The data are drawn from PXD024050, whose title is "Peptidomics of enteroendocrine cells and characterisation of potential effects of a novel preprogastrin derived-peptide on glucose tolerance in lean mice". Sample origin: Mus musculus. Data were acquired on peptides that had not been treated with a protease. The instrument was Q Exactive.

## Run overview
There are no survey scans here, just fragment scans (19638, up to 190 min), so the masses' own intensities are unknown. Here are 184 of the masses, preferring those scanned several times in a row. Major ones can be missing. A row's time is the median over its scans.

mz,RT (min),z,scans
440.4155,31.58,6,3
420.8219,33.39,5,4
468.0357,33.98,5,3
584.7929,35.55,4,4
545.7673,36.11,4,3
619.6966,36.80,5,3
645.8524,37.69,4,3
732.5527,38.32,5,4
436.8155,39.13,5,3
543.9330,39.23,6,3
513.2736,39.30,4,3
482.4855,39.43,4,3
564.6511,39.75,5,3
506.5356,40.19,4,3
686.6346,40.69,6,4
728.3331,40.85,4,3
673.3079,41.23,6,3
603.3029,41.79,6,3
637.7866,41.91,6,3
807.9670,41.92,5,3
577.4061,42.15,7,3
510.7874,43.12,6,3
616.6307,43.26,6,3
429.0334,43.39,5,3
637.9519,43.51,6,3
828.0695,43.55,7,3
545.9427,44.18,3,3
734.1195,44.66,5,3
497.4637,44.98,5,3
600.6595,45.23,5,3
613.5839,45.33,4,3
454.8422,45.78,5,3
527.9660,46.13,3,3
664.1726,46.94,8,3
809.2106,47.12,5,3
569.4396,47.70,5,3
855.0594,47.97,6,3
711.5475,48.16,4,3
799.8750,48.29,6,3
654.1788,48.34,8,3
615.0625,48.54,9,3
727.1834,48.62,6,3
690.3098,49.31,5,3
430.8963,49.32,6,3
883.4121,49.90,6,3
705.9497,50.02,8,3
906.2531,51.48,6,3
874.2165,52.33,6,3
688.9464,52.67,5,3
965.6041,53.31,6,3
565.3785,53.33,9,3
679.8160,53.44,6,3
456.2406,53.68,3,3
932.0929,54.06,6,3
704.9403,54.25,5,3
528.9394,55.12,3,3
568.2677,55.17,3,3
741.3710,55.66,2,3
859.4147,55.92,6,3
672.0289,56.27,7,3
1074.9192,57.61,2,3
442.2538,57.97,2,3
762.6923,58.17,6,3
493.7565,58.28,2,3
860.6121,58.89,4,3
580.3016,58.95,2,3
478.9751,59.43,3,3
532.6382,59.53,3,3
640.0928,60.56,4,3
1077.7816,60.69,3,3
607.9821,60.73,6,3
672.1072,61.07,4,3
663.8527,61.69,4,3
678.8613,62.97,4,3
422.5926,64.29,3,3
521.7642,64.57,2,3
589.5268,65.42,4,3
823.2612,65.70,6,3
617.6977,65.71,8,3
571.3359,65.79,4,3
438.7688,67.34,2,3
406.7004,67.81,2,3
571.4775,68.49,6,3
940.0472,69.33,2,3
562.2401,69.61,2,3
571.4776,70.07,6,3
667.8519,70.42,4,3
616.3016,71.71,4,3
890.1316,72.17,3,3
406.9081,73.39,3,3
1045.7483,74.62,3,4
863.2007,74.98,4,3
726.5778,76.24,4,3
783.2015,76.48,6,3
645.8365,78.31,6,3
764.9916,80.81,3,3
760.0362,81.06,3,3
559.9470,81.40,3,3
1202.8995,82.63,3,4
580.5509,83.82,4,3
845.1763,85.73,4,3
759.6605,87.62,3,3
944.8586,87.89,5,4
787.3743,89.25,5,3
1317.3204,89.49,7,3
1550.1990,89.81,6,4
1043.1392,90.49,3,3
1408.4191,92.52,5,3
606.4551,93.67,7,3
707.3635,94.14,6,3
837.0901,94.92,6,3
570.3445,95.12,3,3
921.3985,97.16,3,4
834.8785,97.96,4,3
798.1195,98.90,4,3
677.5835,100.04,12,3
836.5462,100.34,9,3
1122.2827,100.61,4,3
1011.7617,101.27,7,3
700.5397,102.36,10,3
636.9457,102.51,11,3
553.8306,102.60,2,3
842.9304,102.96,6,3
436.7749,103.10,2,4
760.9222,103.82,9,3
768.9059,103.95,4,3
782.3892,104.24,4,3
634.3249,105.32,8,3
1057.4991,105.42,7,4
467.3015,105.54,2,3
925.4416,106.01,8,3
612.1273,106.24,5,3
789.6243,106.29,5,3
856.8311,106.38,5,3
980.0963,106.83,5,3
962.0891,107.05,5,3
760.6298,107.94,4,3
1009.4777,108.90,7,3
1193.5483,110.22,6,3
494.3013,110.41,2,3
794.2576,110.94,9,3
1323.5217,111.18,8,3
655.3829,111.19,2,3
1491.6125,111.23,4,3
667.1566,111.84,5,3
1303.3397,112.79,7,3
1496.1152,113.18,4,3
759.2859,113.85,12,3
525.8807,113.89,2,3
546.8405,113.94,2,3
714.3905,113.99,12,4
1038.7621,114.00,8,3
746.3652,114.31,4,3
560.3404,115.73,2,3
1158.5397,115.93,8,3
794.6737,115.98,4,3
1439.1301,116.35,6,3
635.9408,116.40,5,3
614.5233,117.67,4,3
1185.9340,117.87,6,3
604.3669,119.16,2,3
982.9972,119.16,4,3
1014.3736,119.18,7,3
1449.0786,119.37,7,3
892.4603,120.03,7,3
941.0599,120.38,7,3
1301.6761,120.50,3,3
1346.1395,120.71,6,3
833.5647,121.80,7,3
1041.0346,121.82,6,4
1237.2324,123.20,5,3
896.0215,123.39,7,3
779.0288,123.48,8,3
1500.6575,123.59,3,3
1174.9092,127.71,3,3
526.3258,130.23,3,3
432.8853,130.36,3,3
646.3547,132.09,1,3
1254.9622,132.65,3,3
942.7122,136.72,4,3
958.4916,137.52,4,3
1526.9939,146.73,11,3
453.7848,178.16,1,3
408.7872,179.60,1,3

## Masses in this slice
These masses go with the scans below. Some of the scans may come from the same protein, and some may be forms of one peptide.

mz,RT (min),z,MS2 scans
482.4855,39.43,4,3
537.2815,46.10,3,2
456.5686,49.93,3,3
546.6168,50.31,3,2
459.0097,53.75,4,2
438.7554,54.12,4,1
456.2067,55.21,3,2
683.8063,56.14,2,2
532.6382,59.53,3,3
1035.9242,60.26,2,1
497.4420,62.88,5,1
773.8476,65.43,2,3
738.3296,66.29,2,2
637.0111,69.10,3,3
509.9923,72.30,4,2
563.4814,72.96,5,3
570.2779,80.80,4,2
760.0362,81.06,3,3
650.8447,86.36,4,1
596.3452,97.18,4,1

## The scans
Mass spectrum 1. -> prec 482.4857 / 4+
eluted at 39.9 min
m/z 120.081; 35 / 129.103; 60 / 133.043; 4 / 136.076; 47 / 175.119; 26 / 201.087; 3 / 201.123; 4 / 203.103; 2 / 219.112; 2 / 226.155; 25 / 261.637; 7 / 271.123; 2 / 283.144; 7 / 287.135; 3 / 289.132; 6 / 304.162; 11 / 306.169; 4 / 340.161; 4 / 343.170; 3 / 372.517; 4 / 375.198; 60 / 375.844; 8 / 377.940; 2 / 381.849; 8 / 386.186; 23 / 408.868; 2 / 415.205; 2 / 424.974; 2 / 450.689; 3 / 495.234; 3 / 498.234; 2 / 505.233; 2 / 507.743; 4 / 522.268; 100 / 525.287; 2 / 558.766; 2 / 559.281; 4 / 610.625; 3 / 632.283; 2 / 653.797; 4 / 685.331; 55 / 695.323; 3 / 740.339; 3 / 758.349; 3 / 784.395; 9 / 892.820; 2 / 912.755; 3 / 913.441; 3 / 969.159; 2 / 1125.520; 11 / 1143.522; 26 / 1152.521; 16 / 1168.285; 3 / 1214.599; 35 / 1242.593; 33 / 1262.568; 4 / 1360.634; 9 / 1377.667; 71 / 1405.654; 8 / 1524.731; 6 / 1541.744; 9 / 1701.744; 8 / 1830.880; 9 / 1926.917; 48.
Sequences that fit:
1) PKC(cam)PKC(cam)DKEVYFAER: 99%
Protein: Cysteine-rich protein 1 (Crip1, P63254)
What each peak is: imm. F = 120.081, imm. C(cam) = 133.043, imm. Y = 136.076, y1 = 175.119, int. AE = 201.087, int. FA = 219.112, b2 = 226.155, y4^2+ = 261.637, y2-NH3 = 287.135, int. KC(cam) = 289.132, y2 = 304.162, b5^2+ = 306.169, y5^2+ = 343.170, y3 = 375.198, b9^3+ = 381.849, b3 = 386.186, y4-NH3 = 505.233, b8^2+ = 507.743, y4 = 522.268, y14^3+ = 610.625, y5 = 685.331, int. PKC(cam)DKE = 758.349, y6 = 784.395, y7 = 913.441, b9-H2O = 1125.520, b9 = 1143.522, a10 = 1214.599, b10 = 1242.593, a11 = 1377.667, b11 = 1405.654, y12-NH3 = 1524.731, y12 = 1541.744, y13 = 1701.744, parent = 1926.917

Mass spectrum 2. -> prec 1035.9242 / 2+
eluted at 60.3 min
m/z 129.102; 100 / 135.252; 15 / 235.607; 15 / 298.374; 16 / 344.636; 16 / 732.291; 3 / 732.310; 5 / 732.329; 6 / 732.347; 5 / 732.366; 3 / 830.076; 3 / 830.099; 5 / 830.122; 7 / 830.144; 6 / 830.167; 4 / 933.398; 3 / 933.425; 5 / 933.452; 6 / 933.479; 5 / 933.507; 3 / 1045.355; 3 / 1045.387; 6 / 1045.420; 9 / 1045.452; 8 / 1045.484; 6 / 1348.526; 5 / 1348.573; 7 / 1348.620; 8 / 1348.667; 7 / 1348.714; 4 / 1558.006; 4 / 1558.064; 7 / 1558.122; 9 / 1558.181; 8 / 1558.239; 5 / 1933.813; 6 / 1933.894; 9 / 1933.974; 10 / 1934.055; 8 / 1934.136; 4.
Sequences that fit: no confident match

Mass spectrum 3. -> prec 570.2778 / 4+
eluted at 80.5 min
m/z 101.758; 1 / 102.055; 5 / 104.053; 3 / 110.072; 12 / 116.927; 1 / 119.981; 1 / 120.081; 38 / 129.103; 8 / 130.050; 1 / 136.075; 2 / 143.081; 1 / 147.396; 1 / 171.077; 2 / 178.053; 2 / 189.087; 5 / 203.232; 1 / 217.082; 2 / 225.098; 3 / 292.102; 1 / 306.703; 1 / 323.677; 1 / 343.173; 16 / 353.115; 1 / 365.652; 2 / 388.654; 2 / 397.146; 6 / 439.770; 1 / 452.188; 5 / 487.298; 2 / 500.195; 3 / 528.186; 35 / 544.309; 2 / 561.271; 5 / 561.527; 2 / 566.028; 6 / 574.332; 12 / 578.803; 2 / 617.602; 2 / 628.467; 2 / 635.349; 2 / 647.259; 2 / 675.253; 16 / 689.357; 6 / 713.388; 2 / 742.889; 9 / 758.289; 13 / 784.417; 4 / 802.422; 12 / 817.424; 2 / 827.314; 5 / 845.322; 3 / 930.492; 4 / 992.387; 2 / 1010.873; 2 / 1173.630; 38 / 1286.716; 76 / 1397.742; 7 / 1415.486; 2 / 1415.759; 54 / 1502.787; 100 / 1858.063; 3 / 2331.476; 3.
Sequences that fit:
1) HSDGMFTSELSRLQDSARLQ: 99%
Protein: Secretin (Sct, Q08535)
What each peak is: imm. E = 102.055, imm. M = 104.053, imm. H = 110.072, imm. F = 120.081, y1-NH3 = 130.050, int. TS-H2O = 171.077, int. TS = 189.087, int. SE = 217.082, b2 = 225.098, b7^2+ = 388.654, b4 = 397.146, y4 = 487.298, a5 = 500.195, b5 = 528.186, y5 = 574.332, y10-NH3^2+ = 578.803, y11-NH3^2+ = 635.349, a6 = 647.259, b6 = 675.253, y6 = 689.357, y13-H2O^2+ = 742.889, b7-H2O = 758.289, y14^2+ = 802.422, y7 = 817.424, b8-H2O = 845.322, y8 = 930.492, b9 = 992.387, y10 = 1173.630, y11 = 1286.716, y12-H2O = 1397.742, y12 = 1415.759, y13 = 1502.787

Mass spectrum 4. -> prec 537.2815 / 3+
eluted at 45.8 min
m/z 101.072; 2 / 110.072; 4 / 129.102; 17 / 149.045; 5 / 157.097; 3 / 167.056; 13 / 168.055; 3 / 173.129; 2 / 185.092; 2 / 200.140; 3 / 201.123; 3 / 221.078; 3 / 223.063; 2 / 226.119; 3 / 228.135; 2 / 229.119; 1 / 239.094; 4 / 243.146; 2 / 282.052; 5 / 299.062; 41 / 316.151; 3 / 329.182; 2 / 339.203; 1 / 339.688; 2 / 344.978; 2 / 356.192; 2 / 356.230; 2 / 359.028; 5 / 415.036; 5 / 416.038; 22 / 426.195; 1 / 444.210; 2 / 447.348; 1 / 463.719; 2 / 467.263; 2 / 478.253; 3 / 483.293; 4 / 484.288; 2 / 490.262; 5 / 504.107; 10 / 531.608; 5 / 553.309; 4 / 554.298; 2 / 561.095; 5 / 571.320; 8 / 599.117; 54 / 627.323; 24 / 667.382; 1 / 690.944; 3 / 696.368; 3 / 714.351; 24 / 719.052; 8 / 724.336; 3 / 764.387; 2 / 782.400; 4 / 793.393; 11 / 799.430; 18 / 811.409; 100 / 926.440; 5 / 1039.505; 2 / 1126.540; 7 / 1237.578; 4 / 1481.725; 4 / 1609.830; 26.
Sequences that fit:
1) KNLQSLDPSHRISD: 99%
Protein: Cholecystokinin (Cck, P09240)
What each peak is: imm. Q = 101.072, imm. H = 110.072, int. PS-CO = 157.097, int. SL-CO = 173.129, int. PS = 185.092, int. NL-CO = 200.140, int. SL = 201.123, y2 = 221.078, b2-NH3 = 226.119, int. NL = 228.135, int. LD = 229.119, b2 = 243.146, y3-H2O = 316.151, int. LQS = 329.182, b3-NH3 = 339.203, int. NLQ = 356.192, b3 = 356.230, int. QSLD = 444.210, y8^2+ = 463.719, b4-NH3 = 467.263, int. PSHR = 478.253, b4 = 484.288, y4 = 490.262, parent-NH3^3+ = 531.608, b5-H2O = 553.309, b5-NH3 = 554.298, b5 = 571.320, y5 = 627.323, b6-NH3 = 667.382, y6 = 714.351, b7-NH3 = 782.400, y7-H2O = 793.393, b7 = 799.430, y7 = 811.409, y8 = 926.440, y9 = 1039.505, y10 = 1126.540, y11-NH3 = 1237.578, y13 = 1481.725, parent = 1609.830

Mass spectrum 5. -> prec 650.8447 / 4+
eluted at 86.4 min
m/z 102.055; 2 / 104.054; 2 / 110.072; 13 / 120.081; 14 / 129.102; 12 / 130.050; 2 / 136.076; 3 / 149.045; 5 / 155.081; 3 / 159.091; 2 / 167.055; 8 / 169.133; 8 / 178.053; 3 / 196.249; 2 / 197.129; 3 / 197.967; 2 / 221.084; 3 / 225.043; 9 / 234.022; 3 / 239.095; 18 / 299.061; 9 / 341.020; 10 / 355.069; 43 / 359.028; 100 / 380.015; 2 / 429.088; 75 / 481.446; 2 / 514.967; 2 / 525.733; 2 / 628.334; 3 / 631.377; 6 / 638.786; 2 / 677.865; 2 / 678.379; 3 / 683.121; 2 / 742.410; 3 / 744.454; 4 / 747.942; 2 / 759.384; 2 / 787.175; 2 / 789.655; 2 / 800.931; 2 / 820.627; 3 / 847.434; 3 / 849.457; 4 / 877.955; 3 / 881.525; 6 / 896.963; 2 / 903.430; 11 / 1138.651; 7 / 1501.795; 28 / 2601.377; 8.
Sequences that fit:
1) ALRTGEMSGPVFTDSGIHIILRTE: 90%
Protein: Peptidyl-prolyl cis-trans isomerase NIMA-interacting 1 (Pin1, Q9QUR7)
What each peak is: imm. E = 102.055, imm. M = 104.054, imm. H = 110.072, imm. F = 120.081, y1-H2O = 130.050, b6 = 628.334, y5 = 631.377, y12^2+ = 677.865, y6 = 744.454, b7 = 759.384, y14^2+ = 800.931, y15^2+ = 849.457, y16^2+ = 877.955, y7 = 881.525, b9 = 903.430, y10 = 1138.651, y13 = 1501.795

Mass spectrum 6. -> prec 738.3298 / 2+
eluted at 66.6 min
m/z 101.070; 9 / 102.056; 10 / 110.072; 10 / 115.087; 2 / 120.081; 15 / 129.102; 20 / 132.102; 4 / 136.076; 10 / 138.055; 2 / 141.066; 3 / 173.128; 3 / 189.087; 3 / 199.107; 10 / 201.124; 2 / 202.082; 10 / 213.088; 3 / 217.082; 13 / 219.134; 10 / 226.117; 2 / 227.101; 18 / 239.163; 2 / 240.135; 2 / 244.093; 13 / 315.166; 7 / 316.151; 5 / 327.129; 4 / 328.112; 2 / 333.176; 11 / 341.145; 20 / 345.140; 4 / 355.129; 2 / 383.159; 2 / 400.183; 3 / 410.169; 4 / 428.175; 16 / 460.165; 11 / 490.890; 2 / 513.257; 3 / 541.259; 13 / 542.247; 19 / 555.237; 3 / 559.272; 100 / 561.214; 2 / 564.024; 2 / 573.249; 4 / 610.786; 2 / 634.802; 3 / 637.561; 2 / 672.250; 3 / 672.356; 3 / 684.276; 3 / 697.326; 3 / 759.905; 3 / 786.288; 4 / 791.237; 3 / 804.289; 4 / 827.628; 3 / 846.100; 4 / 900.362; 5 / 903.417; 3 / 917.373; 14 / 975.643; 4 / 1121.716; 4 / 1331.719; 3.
Sequences that fit:
1) SEQDTENIPENSL: 99%
Protein: Secretin (Sct, Q08535)
What each peak is: imm. Q = 101.070, imm. E = 102.056, y1 = 132.102, a2 = 189.087, int. PE-CO = 199.107, y2-H2O = 201.124, int. NS = 202.082, b2 = 217.082, y2 = 219.134, int. PE = 227.101, int. QD = 244.093, y3-H2O = 315.166, y3-NH3 = 316.151, b3-H2O = 327.129, b3-NH3 = 328.112, y3 = 333.176, int. PEN = 341.145, b3 = 345.140, int. PENS = 428.175, b4 = 460.165, y5-H2O = 541.259, y5-NH3 = 542.247, y5 = 559.272, b5 = 561.214, b6-H2O = 672.250, y6 = 672.356, b7-H2O = 786.288, b8-NH3 = 900.362

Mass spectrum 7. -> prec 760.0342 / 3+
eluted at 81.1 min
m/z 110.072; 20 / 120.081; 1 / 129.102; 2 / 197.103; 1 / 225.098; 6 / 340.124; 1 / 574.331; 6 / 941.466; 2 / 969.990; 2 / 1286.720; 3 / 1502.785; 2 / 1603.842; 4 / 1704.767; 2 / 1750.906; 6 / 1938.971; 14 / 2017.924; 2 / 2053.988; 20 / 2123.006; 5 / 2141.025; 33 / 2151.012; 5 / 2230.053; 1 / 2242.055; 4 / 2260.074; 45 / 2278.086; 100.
Same neutral mass as scan 3, at another charge. The peaks in common include scan 3's b2, y5, y11 and y13.
Sequences that fit:
1) HSDGMFTSELSRLQDSARLQ: 90%
Protein: Secretin (Sct, Q08535)
What each peak is: imm. H = 110.072, imm. F = 120.081, a2 = 197.103, b2 = 225.098, b3 = 340.124, y5 = 574.331, y16^2+ = 941.466, y17^2+ = 969.990, y11 = 1286.720, y13 = 1502.785, y14 = 1603.842, b15 = 1704.767, y15 = 1750.906, y17 = 1938.971, y18 = 2053.988, y19-H2O = 2123.006, y19 = 2141.025, parent = 2278.086

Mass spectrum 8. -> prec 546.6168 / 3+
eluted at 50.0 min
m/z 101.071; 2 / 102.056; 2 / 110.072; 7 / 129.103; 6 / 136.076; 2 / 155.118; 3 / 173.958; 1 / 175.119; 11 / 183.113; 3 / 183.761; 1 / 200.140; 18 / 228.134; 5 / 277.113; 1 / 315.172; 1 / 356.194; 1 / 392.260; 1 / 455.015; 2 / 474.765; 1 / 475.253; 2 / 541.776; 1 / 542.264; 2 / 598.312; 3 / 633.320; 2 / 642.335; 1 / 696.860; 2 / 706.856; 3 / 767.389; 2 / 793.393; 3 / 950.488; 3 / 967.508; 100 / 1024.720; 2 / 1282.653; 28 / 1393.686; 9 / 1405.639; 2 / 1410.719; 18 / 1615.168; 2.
Sequences that fit:
1) NLQSLDPSHRISDR: 90%
Protein: Cholecystokinin (Cck, P09240)
What each peak is: imm. Q = 101.071, imm. H = 110.072, y1 = 175.119, a2 = 200.140, b2 = 228.134, y5-NH3^2+ = 315.172, b3 = 356.194, y8-H2O^2+ = 475.253, y9^2+ = 541.776, y10^2+ = 598.312, y11-NH3^2+ = 633.320, y12-H2O^2+ = 696.860, y8-NH3 = 950.488, y8 = 967.508, y11 = 1282.653, y12-NH3 = 1393.686, y12 = 1410.719

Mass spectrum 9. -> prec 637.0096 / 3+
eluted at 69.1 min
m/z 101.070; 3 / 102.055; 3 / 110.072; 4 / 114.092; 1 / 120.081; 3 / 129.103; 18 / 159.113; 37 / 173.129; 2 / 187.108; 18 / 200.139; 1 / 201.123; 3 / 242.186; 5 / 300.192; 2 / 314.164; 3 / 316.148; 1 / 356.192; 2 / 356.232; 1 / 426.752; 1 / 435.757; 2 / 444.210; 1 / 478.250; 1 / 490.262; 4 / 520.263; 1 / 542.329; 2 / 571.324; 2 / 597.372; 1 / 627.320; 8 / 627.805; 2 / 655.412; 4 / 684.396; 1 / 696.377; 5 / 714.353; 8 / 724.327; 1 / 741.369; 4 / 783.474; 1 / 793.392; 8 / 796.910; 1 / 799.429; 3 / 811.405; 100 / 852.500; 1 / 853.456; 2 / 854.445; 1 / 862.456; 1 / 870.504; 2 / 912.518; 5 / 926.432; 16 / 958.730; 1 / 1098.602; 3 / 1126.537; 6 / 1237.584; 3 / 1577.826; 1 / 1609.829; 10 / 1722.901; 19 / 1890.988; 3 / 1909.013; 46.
Relative to scan 4, this peptide measures about 299.18 Da heavier. Shared peaks include scan 4's y4, y5, y6, y7, y8 and y10. Moved by the same mass: that scan's b2 to 542.329 (b5 here), b3 to 655.412 (b6 here), b4 to 783.474 (b7 here), b5 to 870.504 (b8 here).
Sequences that fit:
1) SVLKNLQSLDPSHRISD: 99%
Protein: Cholecystokinin (Cck, P09240)
What each peak is: imm. Q = 101.070, imm. H = 110.072, a2 = 159.113, int. SL-CO = 173.129, b2 = 187.108, int. SL = 201.123, int. LK = 242.186, b3 = 300.192, y5^2+ = 314.164, y3-H2O = 316.148, int. NLQ = 356.192, int. LKN = 356.232, b8-H2O^2+ = 426.752, b8^2+ = 435.757, int. QSLD = 444.210, int. PSHR = 478.250, y4 = 490.262, y9^2+ = 520.263, b5 = 542.329, y5 = 627.320, y11^2+ = 627.805, b6 = 655.412, y6 = 714.353, y13^2+ = 741.369, b7 = 783.474, y7-H2O = 793.392, y14-NH3^2+ = 796.910, y7 = 811.405, b8-H2O = 852.500, b8 = 870.504, y8 = 926.432, y10 = 1126.537, y11-NH3 = 1237.584, y14 = 1609.829, y15 = 1722.901, parent = 1909.013

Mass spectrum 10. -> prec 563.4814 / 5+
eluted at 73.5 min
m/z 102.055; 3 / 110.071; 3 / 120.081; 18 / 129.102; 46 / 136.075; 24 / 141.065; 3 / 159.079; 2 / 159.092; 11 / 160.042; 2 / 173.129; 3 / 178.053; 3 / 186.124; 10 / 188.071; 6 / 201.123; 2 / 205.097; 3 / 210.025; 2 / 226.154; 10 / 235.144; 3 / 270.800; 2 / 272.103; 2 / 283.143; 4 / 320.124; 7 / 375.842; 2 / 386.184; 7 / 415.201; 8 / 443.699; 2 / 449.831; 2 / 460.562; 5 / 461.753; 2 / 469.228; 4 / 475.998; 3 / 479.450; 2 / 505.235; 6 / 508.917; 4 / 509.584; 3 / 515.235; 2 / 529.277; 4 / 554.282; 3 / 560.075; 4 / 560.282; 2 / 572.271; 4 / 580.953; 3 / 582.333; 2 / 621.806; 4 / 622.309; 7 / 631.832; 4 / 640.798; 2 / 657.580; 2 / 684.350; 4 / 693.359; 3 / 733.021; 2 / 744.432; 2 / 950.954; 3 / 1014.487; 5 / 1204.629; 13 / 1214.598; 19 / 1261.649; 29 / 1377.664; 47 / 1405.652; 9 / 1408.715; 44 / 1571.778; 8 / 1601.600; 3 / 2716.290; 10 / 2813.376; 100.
Against scan 1, the neutral mass is about 886.46 Da heavier. Recurring here: scan 1's b2, b3 and b11. Moved by the same mass: scan 1's y3 to 1261.649 (y11 here), y4 to 1408.715 (y12 here), y5 to 1571.778 (y13 here).
Sequences that fit:
1) PKC(cam)PKC(cam)DKEVYFAERVTSLGKDW: 99%
Protein: Cysteine-rich protein 1 (Crip1, P63254)
What each peak is: imm. E = 102.055, imm. F = 120.081, imm. Y = 136.075, imm. W = 159.092, int. VT-CO = 173.129, int. GK = 186.124, int. VT = 201.123, y1 = 205.097, b2 = 226.154, y2 = 320.124, b3 = 386.184, b7^2+ = 443.699, b11^3+ = 469.228, y4 = 505.235, parent-NH3^5+ = 560.075, parent-NH3^5+ M+1 = 560.282, b9^2+ = 572.271, b10^2+ = 621.806, b8 = 1014.487, y20^2+ = 1214.598, y11 = 1261.649, a11 = 1377.664, b11 = 1405.652, y12 = 1408.715, y13 = 1571.778, y22 = 2716.290, parent = 2813.376

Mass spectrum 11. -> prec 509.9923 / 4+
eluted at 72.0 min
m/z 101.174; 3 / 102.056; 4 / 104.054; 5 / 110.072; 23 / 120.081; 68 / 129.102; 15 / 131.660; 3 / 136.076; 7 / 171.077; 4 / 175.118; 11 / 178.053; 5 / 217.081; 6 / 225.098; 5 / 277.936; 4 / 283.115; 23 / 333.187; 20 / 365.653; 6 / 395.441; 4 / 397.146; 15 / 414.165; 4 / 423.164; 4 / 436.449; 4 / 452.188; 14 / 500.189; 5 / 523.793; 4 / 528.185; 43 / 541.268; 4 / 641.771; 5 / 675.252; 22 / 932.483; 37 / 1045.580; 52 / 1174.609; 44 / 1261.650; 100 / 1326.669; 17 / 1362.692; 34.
Against scan 7, the neutral mass is about 241.14 Da lighter. Recurring here: scan 7's b2. Moved by the same mass: that scan's y5 to 333.187 (y3 here), y11 to 1045.580 (y9 here), y13 to 1261.650 (y11 here), y14 to 1362.692 (y12 here).
Sequences that fit:
1) HSDGMFTSELSRLQDSAR: 99%
Protein: Secretin (Sct, Q08535)
What each peak is: imm. E = 102.056, imm. M = 104.054, imm. H = 110.072, imm. F = 120.081, y1 = 175.118, int. SE = 217.081, b2 = 225.098, y3 = 333.187, b4 = 397.146, b8-H2O^2+ = 423.164, a5 = 500.189, b5 = 528.185, b6 = 675.252, y8 = 932.483, y9 = 1045.580, y10 = 1174.609, y11 = 1261.650, y12 = 1362.692

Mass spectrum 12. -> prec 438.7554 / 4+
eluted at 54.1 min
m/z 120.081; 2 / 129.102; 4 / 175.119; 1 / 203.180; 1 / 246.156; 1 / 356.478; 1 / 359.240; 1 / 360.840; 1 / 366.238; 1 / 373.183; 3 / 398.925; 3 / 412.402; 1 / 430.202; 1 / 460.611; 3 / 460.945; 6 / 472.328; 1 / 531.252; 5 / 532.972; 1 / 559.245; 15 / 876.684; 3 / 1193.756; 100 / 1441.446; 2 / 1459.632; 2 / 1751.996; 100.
Sequences that fit:
1) RTDGEPRARLGALLAR: 99%
Protein: Cholecystokinin (Cck, P09240)
What each peak is: y1 = 175.119, y2 = 246.156, y3 = 359.240, y10^3+ = 366.238, b3 = 373.183, b4 = 430.202, y13^3+ = 460.611, y4 = 472.328, a5 = 531.252, b5 = 559.245, y11 = 1193.756, parent = 1751.996

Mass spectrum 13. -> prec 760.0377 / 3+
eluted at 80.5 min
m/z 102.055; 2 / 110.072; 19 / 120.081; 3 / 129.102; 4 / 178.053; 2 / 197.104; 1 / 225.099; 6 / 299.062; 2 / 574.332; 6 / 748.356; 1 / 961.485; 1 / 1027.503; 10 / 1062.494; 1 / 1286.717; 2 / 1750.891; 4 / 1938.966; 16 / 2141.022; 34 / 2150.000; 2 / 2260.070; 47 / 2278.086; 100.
Same neutral mass as scan 3, in a different charge state and at about the same time. Recurring here: scan 3's b2, y5 and y11.
Sequences that fit:
1) HSDGMFTSELSRLQDSARLQ: 90%
Protein: Secretin (Sct, Q08535)
What each peak is: imm. E = 102.055, imm. H = 110.072, imm. F = 120.081, a2 = 197.104, b2 = 225.099, y5 = 574.332, y17-NH3^2+ = 961.485, y18^2+ = 1027.503, y19-NH3^2+ = 1062.494, y11 = 1286.717, y15 = 1750.891, y17 = 1938.966, y19 = 2141.022, parent = 2278.086

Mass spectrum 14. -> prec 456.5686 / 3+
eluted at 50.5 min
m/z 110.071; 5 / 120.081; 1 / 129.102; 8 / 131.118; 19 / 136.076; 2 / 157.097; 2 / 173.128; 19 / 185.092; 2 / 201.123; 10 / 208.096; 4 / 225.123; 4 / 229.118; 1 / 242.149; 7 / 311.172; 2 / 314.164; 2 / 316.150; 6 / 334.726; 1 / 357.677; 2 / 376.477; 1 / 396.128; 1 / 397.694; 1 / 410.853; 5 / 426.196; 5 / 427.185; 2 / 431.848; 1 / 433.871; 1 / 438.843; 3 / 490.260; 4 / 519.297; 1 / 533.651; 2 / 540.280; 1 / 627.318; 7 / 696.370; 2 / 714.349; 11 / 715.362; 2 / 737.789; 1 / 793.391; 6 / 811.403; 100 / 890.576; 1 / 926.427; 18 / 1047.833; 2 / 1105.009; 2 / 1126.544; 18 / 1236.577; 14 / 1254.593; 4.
Compared with scan 4, the neutral mass is about 242.14 Da lighter. Shared peaks include that scan's y4, y5, y6, y7, y8 and y10. Moved by the same mass: that scan's b4 to 242.149 (b2 here).
Sequences that fit:
1) LQSLDPSHRISD: 99%
Protein: Cholecystokinin (Cck, P09240)
What each peak is: imm. H = 110.071, int. PS-CO = 157.097, int. SL-CO = 173.128, int. PS = 185.092, int. SL = 201.123, b2-NH3 = 225.123, int. LD = 229.118, b2 = 242.149, b3-H2O = 311.172, y5^2+ = 314.164, y3-H2O = 316.150, y6^2+ = 357.677, y7-NH3^2+ = 397.694, y4 = 490.260, y5 = 627.318, y6 = 714.349, y6 M+1 = 715.362, y7-H2O = 793.391, y7 = 811.403, y8 = 926.427, y10 = 1126.544, y11 = 1254.593

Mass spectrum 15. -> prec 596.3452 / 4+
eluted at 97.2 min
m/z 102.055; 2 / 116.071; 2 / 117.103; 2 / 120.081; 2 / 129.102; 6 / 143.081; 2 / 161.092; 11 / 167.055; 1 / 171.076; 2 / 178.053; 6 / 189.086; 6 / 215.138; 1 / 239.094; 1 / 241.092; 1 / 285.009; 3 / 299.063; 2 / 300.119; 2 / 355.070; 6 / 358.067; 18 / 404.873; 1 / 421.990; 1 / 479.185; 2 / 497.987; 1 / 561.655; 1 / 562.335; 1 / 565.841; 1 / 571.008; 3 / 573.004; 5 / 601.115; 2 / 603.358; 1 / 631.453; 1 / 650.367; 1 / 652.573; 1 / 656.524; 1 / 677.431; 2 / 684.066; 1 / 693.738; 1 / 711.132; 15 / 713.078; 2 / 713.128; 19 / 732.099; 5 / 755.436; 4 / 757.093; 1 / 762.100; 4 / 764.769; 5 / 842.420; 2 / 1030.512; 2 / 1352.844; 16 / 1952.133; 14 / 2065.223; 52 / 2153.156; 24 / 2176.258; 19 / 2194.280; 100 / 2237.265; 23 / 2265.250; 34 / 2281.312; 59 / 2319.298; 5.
Sequences that fit:
1) TSELSRLQDSARLQRLLQGLV-(amid): 90%
Protein: Secretin (Sct, Q08535)
What each peak is: imm. E = 102.055, y1 = 117.103, a2 = 161.092, b2-H2O = 171.076, b2 = 189.086, b3-H2O = 300.119, y19^3+ = 732.099, b9 = 1030.512, y12 = 1352.844, y17 = 1952.133, y18 = 2065.223, b19 = 2153.156, y19-H2O = 2176.258, y19 = 2194.280, y20 = 2281.312

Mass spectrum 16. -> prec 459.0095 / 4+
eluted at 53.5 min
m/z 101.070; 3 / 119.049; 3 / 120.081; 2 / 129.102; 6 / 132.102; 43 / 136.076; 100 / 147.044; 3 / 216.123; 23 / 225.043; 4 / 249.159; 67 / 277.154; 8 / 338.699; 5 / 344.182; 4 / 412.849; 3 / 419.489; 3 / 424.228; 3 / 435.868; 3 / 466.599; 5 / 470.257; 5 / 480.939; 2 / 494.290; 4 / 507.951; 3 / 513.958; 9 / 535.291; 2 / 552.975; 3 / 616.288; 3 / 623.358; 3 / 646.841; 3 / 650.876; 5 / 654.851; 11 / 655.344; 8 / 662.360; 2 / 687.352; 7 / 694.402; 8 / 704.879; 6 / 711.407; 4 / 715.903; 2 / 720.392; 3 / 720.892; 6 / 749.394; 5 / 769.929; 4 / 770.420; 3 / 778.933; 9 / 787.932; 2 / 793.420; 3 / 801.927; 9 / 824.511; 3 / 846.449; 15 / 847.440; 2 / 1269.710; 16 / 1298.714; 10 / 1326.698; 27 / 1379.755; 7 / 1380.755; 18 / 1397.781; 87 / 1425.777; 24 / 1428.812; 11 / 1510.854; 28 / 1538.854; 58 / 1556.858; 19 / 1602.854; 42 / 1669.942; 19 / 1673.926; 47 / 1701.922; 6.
Sequences that fit:
1) YIQQVRKAPSGRMSVL: 99%
Protein: Cholecystokinin (Cck, P09240)
What each peak is: imm. Q = 101.070, y1 = 132.102, imm. Y = 136.076, a2 = 249.159, b2 = 277.154, b8^2+ = 494.290, int. PSGRMS = 616.288, y12^2+ = 650.876, y6 = 662.360, y7 = 749.394, y14-H2O^2+ = 769.929, b6-H2O = 770.420, y14^2+ = 778.933, b14-NH3^2+ = 793.420, b14^2+ = 801.927, y8 = 846.449, y8 M+1 = 847.440, y13 = 1428.812, y14-H2O = 1538.854, y14 = 1556.858, b14 = 1602.854, y15 = 1669.942, a15 = 1673.926, b15 = 1701.922

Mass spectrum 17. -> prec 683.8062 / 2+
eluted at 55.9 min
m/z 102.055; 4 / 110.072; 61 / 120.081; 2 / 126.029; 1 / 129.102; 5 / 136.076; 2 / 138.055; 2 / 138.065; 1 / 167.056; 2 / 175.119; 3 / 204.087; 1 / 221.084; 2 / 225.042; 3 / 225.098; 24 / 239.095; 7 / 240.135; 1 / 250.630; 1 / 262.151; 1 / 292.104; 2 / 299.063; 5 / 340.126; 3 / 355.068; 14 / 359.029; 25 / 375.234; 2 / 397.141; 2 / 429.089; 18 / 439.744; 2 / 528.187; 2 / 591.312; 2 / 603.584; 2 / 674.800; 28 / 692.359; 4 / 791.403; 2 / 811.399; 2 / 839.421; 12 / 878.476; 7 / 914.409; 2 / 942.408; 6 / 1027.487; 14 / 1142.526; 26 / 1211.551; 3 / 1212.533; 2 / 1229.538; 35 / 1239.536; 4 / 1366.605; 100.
Relative to scan 11, this peptide measures about 670.34 Da lighter. Recurring here: scan 11's b2, b4, b5 and y1. Shifted by that mass: scan 11's y9 to 375.234 (y3 here), y11 to 591.312 (y5 here), y12 to 692.359 (y6 here).
Sequences that fit:
1) HSDGMFTSELSR: 99%
Protein: Secretin (Sct, Q08535)
What each peak is: imm. E = 102.055, imm. H = 110.072, imm. F = 120.081, y1 = 175.119, b2 = 225.098, y2 = 262.151, b3 = 340.126, y3 = 375.234, b4 = 397.141, b5 = 528.187, y5 = 591.312, parent-H2O^2+ = 674.800, y6 = 692.359, y7 = 839.421, y9 = 1027.487, y10 = 1142.526, y11-NH3 = 1212.533, y11 = 1229.538, parent = 1366.605

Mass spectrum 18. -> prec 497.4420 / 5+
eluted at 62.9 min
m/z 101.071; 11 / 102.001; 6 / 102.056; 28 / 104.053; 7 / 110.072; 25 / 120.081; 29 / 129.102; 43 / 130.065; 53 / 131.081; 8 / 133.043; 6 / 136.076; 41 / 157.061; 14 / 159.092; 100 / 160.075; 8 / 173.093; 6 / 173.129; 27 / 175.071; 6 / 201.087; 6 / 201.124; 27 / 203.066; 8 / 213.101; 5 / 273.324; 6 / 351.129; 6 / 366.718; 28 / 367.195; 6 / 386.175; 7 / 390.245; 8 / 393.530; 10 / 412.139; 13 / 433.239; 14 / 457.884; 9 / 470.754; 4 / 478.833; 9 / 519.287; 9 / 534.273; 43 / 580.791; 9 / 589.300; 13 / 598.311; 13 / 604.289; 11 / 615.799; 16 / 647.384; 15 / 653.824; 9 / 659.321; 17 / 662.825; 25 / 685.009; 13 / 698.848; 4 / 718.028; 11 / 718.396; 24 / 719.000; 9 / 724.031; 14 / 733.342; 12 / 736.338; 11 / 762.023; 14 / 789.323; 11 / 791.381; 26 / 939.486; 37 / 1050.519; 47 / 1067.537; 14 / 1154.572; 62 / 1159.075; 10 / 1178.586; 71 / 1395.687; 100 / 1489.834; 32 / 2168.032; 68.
Sequences that fit:
1) LSDDDRVTWAEQQYEKERSK: 99%
Protein: Neuroendocrine convertase 1 (Pcsk1, P63239)
What each peak is: imm. Q = 101.071, imm. E = 102.056, y1-H2O = 129.102, imm. Y = 136.076, imm. W = 159.092, int. AE-CO = 173.093, a2 = 173.129, int. SD-CO = 175.071, int. AE = 201.087, b2 = 201.124, int. SD = 203.066, y3 = 390.245, y4 = 519.287, y8^2+ = 534.273, y9-H2O^2+ = 589.300, y9^2+ = 598.311, y5 = 647.384, y10-H2O^2+ = 653.824, y10^2+ = 662.825, y16^3+ = 685.009, y12^2+ = 791.381, y7 = 939.486, y8-NH3 = 1050.519, y8 = 1067.537, y9-NH3 = 1178.586, y11 = 1395.687, y17 = 2168.032

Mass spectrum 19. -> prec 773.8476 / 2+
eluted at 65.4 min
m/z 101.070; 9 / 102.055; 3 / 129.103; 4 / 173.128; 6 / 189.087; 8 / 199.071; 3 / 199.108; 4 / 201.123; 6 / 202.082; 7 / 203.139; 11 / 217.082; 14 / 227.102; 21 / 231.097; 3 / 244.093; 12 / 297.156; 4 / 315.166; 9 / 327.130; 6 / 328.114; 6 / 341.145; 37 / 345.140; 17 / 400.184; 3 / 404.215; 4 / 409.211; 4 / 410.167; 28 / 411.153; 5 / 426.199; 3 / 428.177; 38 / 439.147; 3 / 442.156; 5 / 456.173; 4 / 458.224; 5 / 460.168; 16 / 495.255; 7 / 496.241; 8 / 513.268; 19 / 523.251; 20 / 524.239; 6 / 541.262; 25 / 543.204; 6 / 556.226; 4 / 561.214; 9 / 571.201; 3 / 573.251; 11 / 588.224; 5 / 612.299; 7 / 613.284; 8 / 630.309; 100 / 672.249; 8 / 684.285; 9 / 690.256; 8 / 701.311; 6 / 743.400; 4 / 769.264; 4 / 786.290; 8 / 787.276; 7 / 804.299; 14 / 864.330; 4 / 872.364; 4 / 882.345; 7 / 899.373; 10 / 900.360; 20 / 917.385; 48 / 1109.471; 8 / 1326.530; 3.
Compared with scan 6, the neutral mass is about 71.04 Da heavier. The peaks in common include that scan's b2, b3, b4 and b5. Shifted by that mass: scan 6's y1 to 203.139 (y2 here), y3 to 404.215 (y4 here), y5 to 630.309 (y6 here), y6 to 743.400 (y7 here).
Sequences that fit:
1) SEQDTENIPENSLA: 99%
Protein: Secretin (Sct, Q08535)
What each peak is: imm. Q = 101.070, imm. E = 102.055, int. SL-CO = 173.128, a2 = 189.087, b2-H2O = 199.071, int. PE-CO = 199.108, int. SL = 201.123, int. NS = 202.082, y2 = 203.139, b2 = 217.082, int. PE = 227.102, int. TE = 231.097, int. QD = 244.093, int. NSL-H2O = 297.156, int. NSL = 315.166, b3-H2O = 327.130, b3-NH3 = 328.114, int. PEN = 341.145, b3 = 345.140, y4 = 404.215, int. PENS = 428.177, b4-H2O = 442.156, int. TENI = 458.224, b4 = 460.168, int. PENSL = 541.262, b5-H2O = 543.204, b5 = 561.214, y6-H2O = 612.299, y6-NH3 = 613.284, y6 = 630.309, b6-H2O = 672.249, b6 = 690.256, y7 = 743.400, b7-H2O = 786.290, b7-NH3 = 787.276, b7 = 804.299, b8-H2O = 899.373, b8-NH3 = 900.360, b8 = 917.385

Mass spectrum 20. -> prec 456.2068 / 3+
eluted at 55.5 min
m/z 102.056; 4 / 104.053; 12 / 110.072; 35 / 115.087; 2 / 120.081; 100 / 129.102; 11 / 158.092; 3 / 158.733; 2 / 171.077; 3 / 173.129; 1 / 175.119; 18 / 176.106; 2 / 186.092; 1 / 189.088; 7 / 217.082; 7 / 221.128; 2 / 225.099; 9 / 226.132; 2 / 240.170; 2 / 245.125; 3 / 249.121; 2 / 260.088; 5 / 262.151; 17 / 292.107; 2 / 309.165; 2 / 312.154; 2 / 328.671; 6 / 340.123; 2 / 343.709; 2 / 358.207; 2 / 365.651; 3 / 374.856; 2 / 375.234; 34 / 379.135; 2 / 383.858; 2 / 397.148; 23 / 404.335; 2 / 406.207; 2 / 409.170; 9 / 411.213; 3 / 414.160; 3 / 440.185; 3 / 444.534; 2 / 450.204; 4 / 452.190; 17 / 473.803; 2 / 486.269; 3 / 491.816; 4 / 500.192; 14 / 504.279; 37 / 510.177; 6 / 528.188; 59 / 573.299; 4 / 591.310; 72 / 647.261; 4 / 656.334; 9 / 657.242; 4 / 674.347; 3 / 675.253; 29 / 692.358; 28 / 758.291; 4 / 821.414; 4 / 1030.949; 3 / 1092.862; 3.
Same neutral mass as scan 17, at another charge and at about the same time. The peaks in common include that scan's b3, b4, b5, y1, y2, y3, y5 and y6.
Sequences that fit:
1) HSDGMFTSELSR: 99%
Protein: Secretin (Sct, Q08535)
What each peak is: imm. E = 102.056, imm. M = 104.053, imm. H = 110.072, imm. F = 120.081, y1-NH3 = 158.092, int. TS-H2O = 171.077, y1 = 175.119, int. TS = 189.088, int. SE = 217.082, int. FT-CO = 221.128, b2 = 225.099, y2-NH3 = 245.125, int. FT = 249.121, int. SDG = 260.088, y2 = 262.151, b3 = 340.123, y3-NH3 = 358.207, y3 = 375.234, b4-H2O = 379.135, b4 = 397.148, y7-H2O^2+ = 411.213, parent-H2O^3+ = 450.204, y4-H2O = 486.269, a5 = 500.192, y4 = 504.279, b5-H2O = 510.177, b5 = 528.188, y5-H2O = 573.299, y5 = 591.310, a6 = 647.261, b6-H2O = 657.242, y6-H2O = 674.347, b6 = 675.253, y6 = 692.358, b7-H2O = 758.291, y7-H2O = 821.414

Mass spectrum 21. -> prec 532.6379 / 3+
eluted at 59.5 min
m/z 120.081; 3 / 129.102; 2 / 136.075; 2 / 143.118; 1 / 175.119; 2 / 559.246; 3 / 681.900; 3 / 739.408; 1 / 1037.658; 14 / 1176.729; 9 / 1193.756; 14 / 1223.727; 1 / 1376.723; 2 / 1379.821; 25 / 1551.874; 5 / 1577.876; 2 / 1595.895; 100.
Sequences that fit:
1) TDGEPRARLGALLAR: 60%
2) anything else: 40%
Protein: Cholecystokinin (Cck, P09240), if the peptide is right
What each peak is: y1 = 175.119, y13-NH3^2+ = 681.900, y14-NH3^2+ = 739.408, y11-NH3 = 1176.729, y11 = 1193.756, y13 = 1379.821, parent = 1595.895

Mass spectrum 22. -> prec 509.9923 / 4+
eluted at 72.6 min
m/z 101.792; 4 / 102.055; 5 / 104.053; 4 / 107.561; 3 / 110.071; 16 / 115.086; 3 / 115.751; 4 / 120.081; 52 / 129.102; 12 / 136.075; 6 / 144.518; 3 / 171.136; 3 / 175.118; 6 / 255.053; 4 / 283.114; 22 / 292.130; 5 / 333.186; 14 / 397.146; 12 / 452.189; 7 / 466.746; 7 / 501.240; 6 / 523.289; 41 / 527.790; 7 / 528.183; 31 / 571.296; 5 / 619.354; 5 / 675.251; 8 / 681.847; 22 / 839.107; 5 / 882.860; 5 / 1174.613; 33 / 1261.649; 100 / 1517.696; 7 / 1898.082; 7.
The same precursor as scan 11. Shared peaks include scan 11's b4, b5, b6, y1, y3, y10 and y11.
Sequences that fit:
1) HSDGMFTSELSRLQDSAR: 99%
Protein: Secretin (Sct, Q08535)
What each peak is: imm. E = 102.055, imm. M = 104.053, imm. H = 110.071, imm. F = 120.081, y1 = 175.118, y3 = 333.186, b4 = 397.146, y8^2+ = 466.746, y9^2+ = 523.289, b5 = 528.183, b6 = 675.251, y12^2+ = 681.847, y10 = 1174.613, y11 = 1261.649

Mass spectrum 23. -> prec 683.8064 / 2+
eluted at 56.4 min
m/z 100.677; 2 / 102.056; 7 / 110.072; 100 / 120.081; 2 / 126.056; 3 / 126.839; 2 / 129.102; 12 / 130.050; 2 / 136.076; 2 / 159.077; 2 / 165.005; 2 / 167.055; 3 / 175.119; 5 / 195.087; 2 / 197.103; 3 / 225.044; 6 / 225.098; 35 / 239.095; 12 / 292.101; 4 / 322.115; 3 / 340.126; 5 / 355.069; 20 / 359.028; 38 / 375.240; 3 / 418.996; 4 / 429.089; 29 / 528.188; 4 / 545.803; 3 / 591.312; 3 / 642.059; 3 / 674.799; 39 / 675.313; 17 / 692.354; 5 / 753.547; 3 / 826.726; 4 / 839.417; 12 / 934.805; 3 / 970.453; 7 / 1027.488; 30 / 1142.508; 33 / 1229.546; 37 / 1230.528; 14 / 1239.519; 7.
Same neutral mass as scan 20, in a different charge state. Recurring here: scan 20's b2, b3, b5, y1, y3, y5 and y6.
Sequences that fit:
1) HSDGMFTSELSR: 99%
Protein: Secretin (Sct, Q08535)
What each peak is: imm. E = 102.056, imm. H = 110.072, imm. F = 120.081, y1 = 175.119, a2 = 197.103, b2 = 225.098, b3-H2O = 322.115, b3 = 340.126, y3 = 375.240, b5 = 528.188, y5 = 591.312, parent-H2O^2+ = 674.799, y6 = 692.354, y7 = 839.417, y8 = 970.453, y9 = 1027.488, y10 = 1142.508, y11 = 1229.546

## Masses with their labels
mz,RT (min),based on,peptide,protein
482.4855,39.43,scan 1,PKC(cam)PKC(cam)DKEVYFAER,Crip1
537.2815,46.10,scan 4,KNLQSLDPSHRISD,Cck
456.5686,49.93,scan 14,LQSLDPSHRISD,Cck
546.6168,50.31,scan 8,NLQSLDPSHRISDR,Cck
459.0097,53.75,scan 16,YIQQVRKAPSGRMSVL,Cck
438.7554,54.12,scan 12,RTDGEPRARLGALLAR,Cck
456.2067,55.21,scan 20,HSDGMFTSELSR,Sct
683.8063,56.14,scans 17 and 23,HSDGMFTSELSR,Sct
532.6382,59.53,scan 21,TDGEPRARLGALLAR (uncertain),"Cck, if the peptide is right"
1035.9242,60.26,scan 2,no label,-
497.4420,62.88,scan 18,LSDDDRVTWAEQQYEKERSK,Pcsk1
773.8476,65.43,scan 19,SEQDTENIPENSLA,Sct
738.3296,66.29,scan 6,SEQDTENIPENSL,Sct
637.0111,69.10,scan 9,SVLKNLQSLDPSHRISD,Cck
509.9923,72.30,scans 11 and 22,HSDGMFTSELSRLQDSAR,Sct
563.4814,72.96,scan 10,PKC(cam)PKC(cam)DKEVYFAERVTSLGKDW,Crip1
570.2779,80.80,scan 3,HSDGMFTSELSRLQDSARLQ,Sct
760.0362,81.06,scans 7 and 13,HSDGMFTSELSRLQDSARLQ,Sct
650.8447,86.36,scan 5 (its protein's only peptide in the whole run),ALRTGEMSGPVFTDSGIHIILRTE,Pin1 (rests on one peptide)
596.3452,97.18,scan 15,TSELSRLQDSARLQRLLQGLV-(amid),Sct

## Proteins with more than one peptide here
- Scans 1 and 10: 2 peptides of Cysteine-rich protein 1 (Crip1, P63254). These scans cover residues 2-24 of its 77 residues.
- Scans 3, 6, 7, 11, 13, 15, 17, 19, 20, 22 and 23: 6 peptides of Secretin (Sct, Q08535). These scans cover residues 32-58 and 62-75 of its 133 residues.
- Scans 4, 8, 9, 12, 14 and 16: 6 peptides of Cholecystokinin (Cck, P09240). These scans cover residues 49-95 of its 115 residues. Scan 21 may belong here too.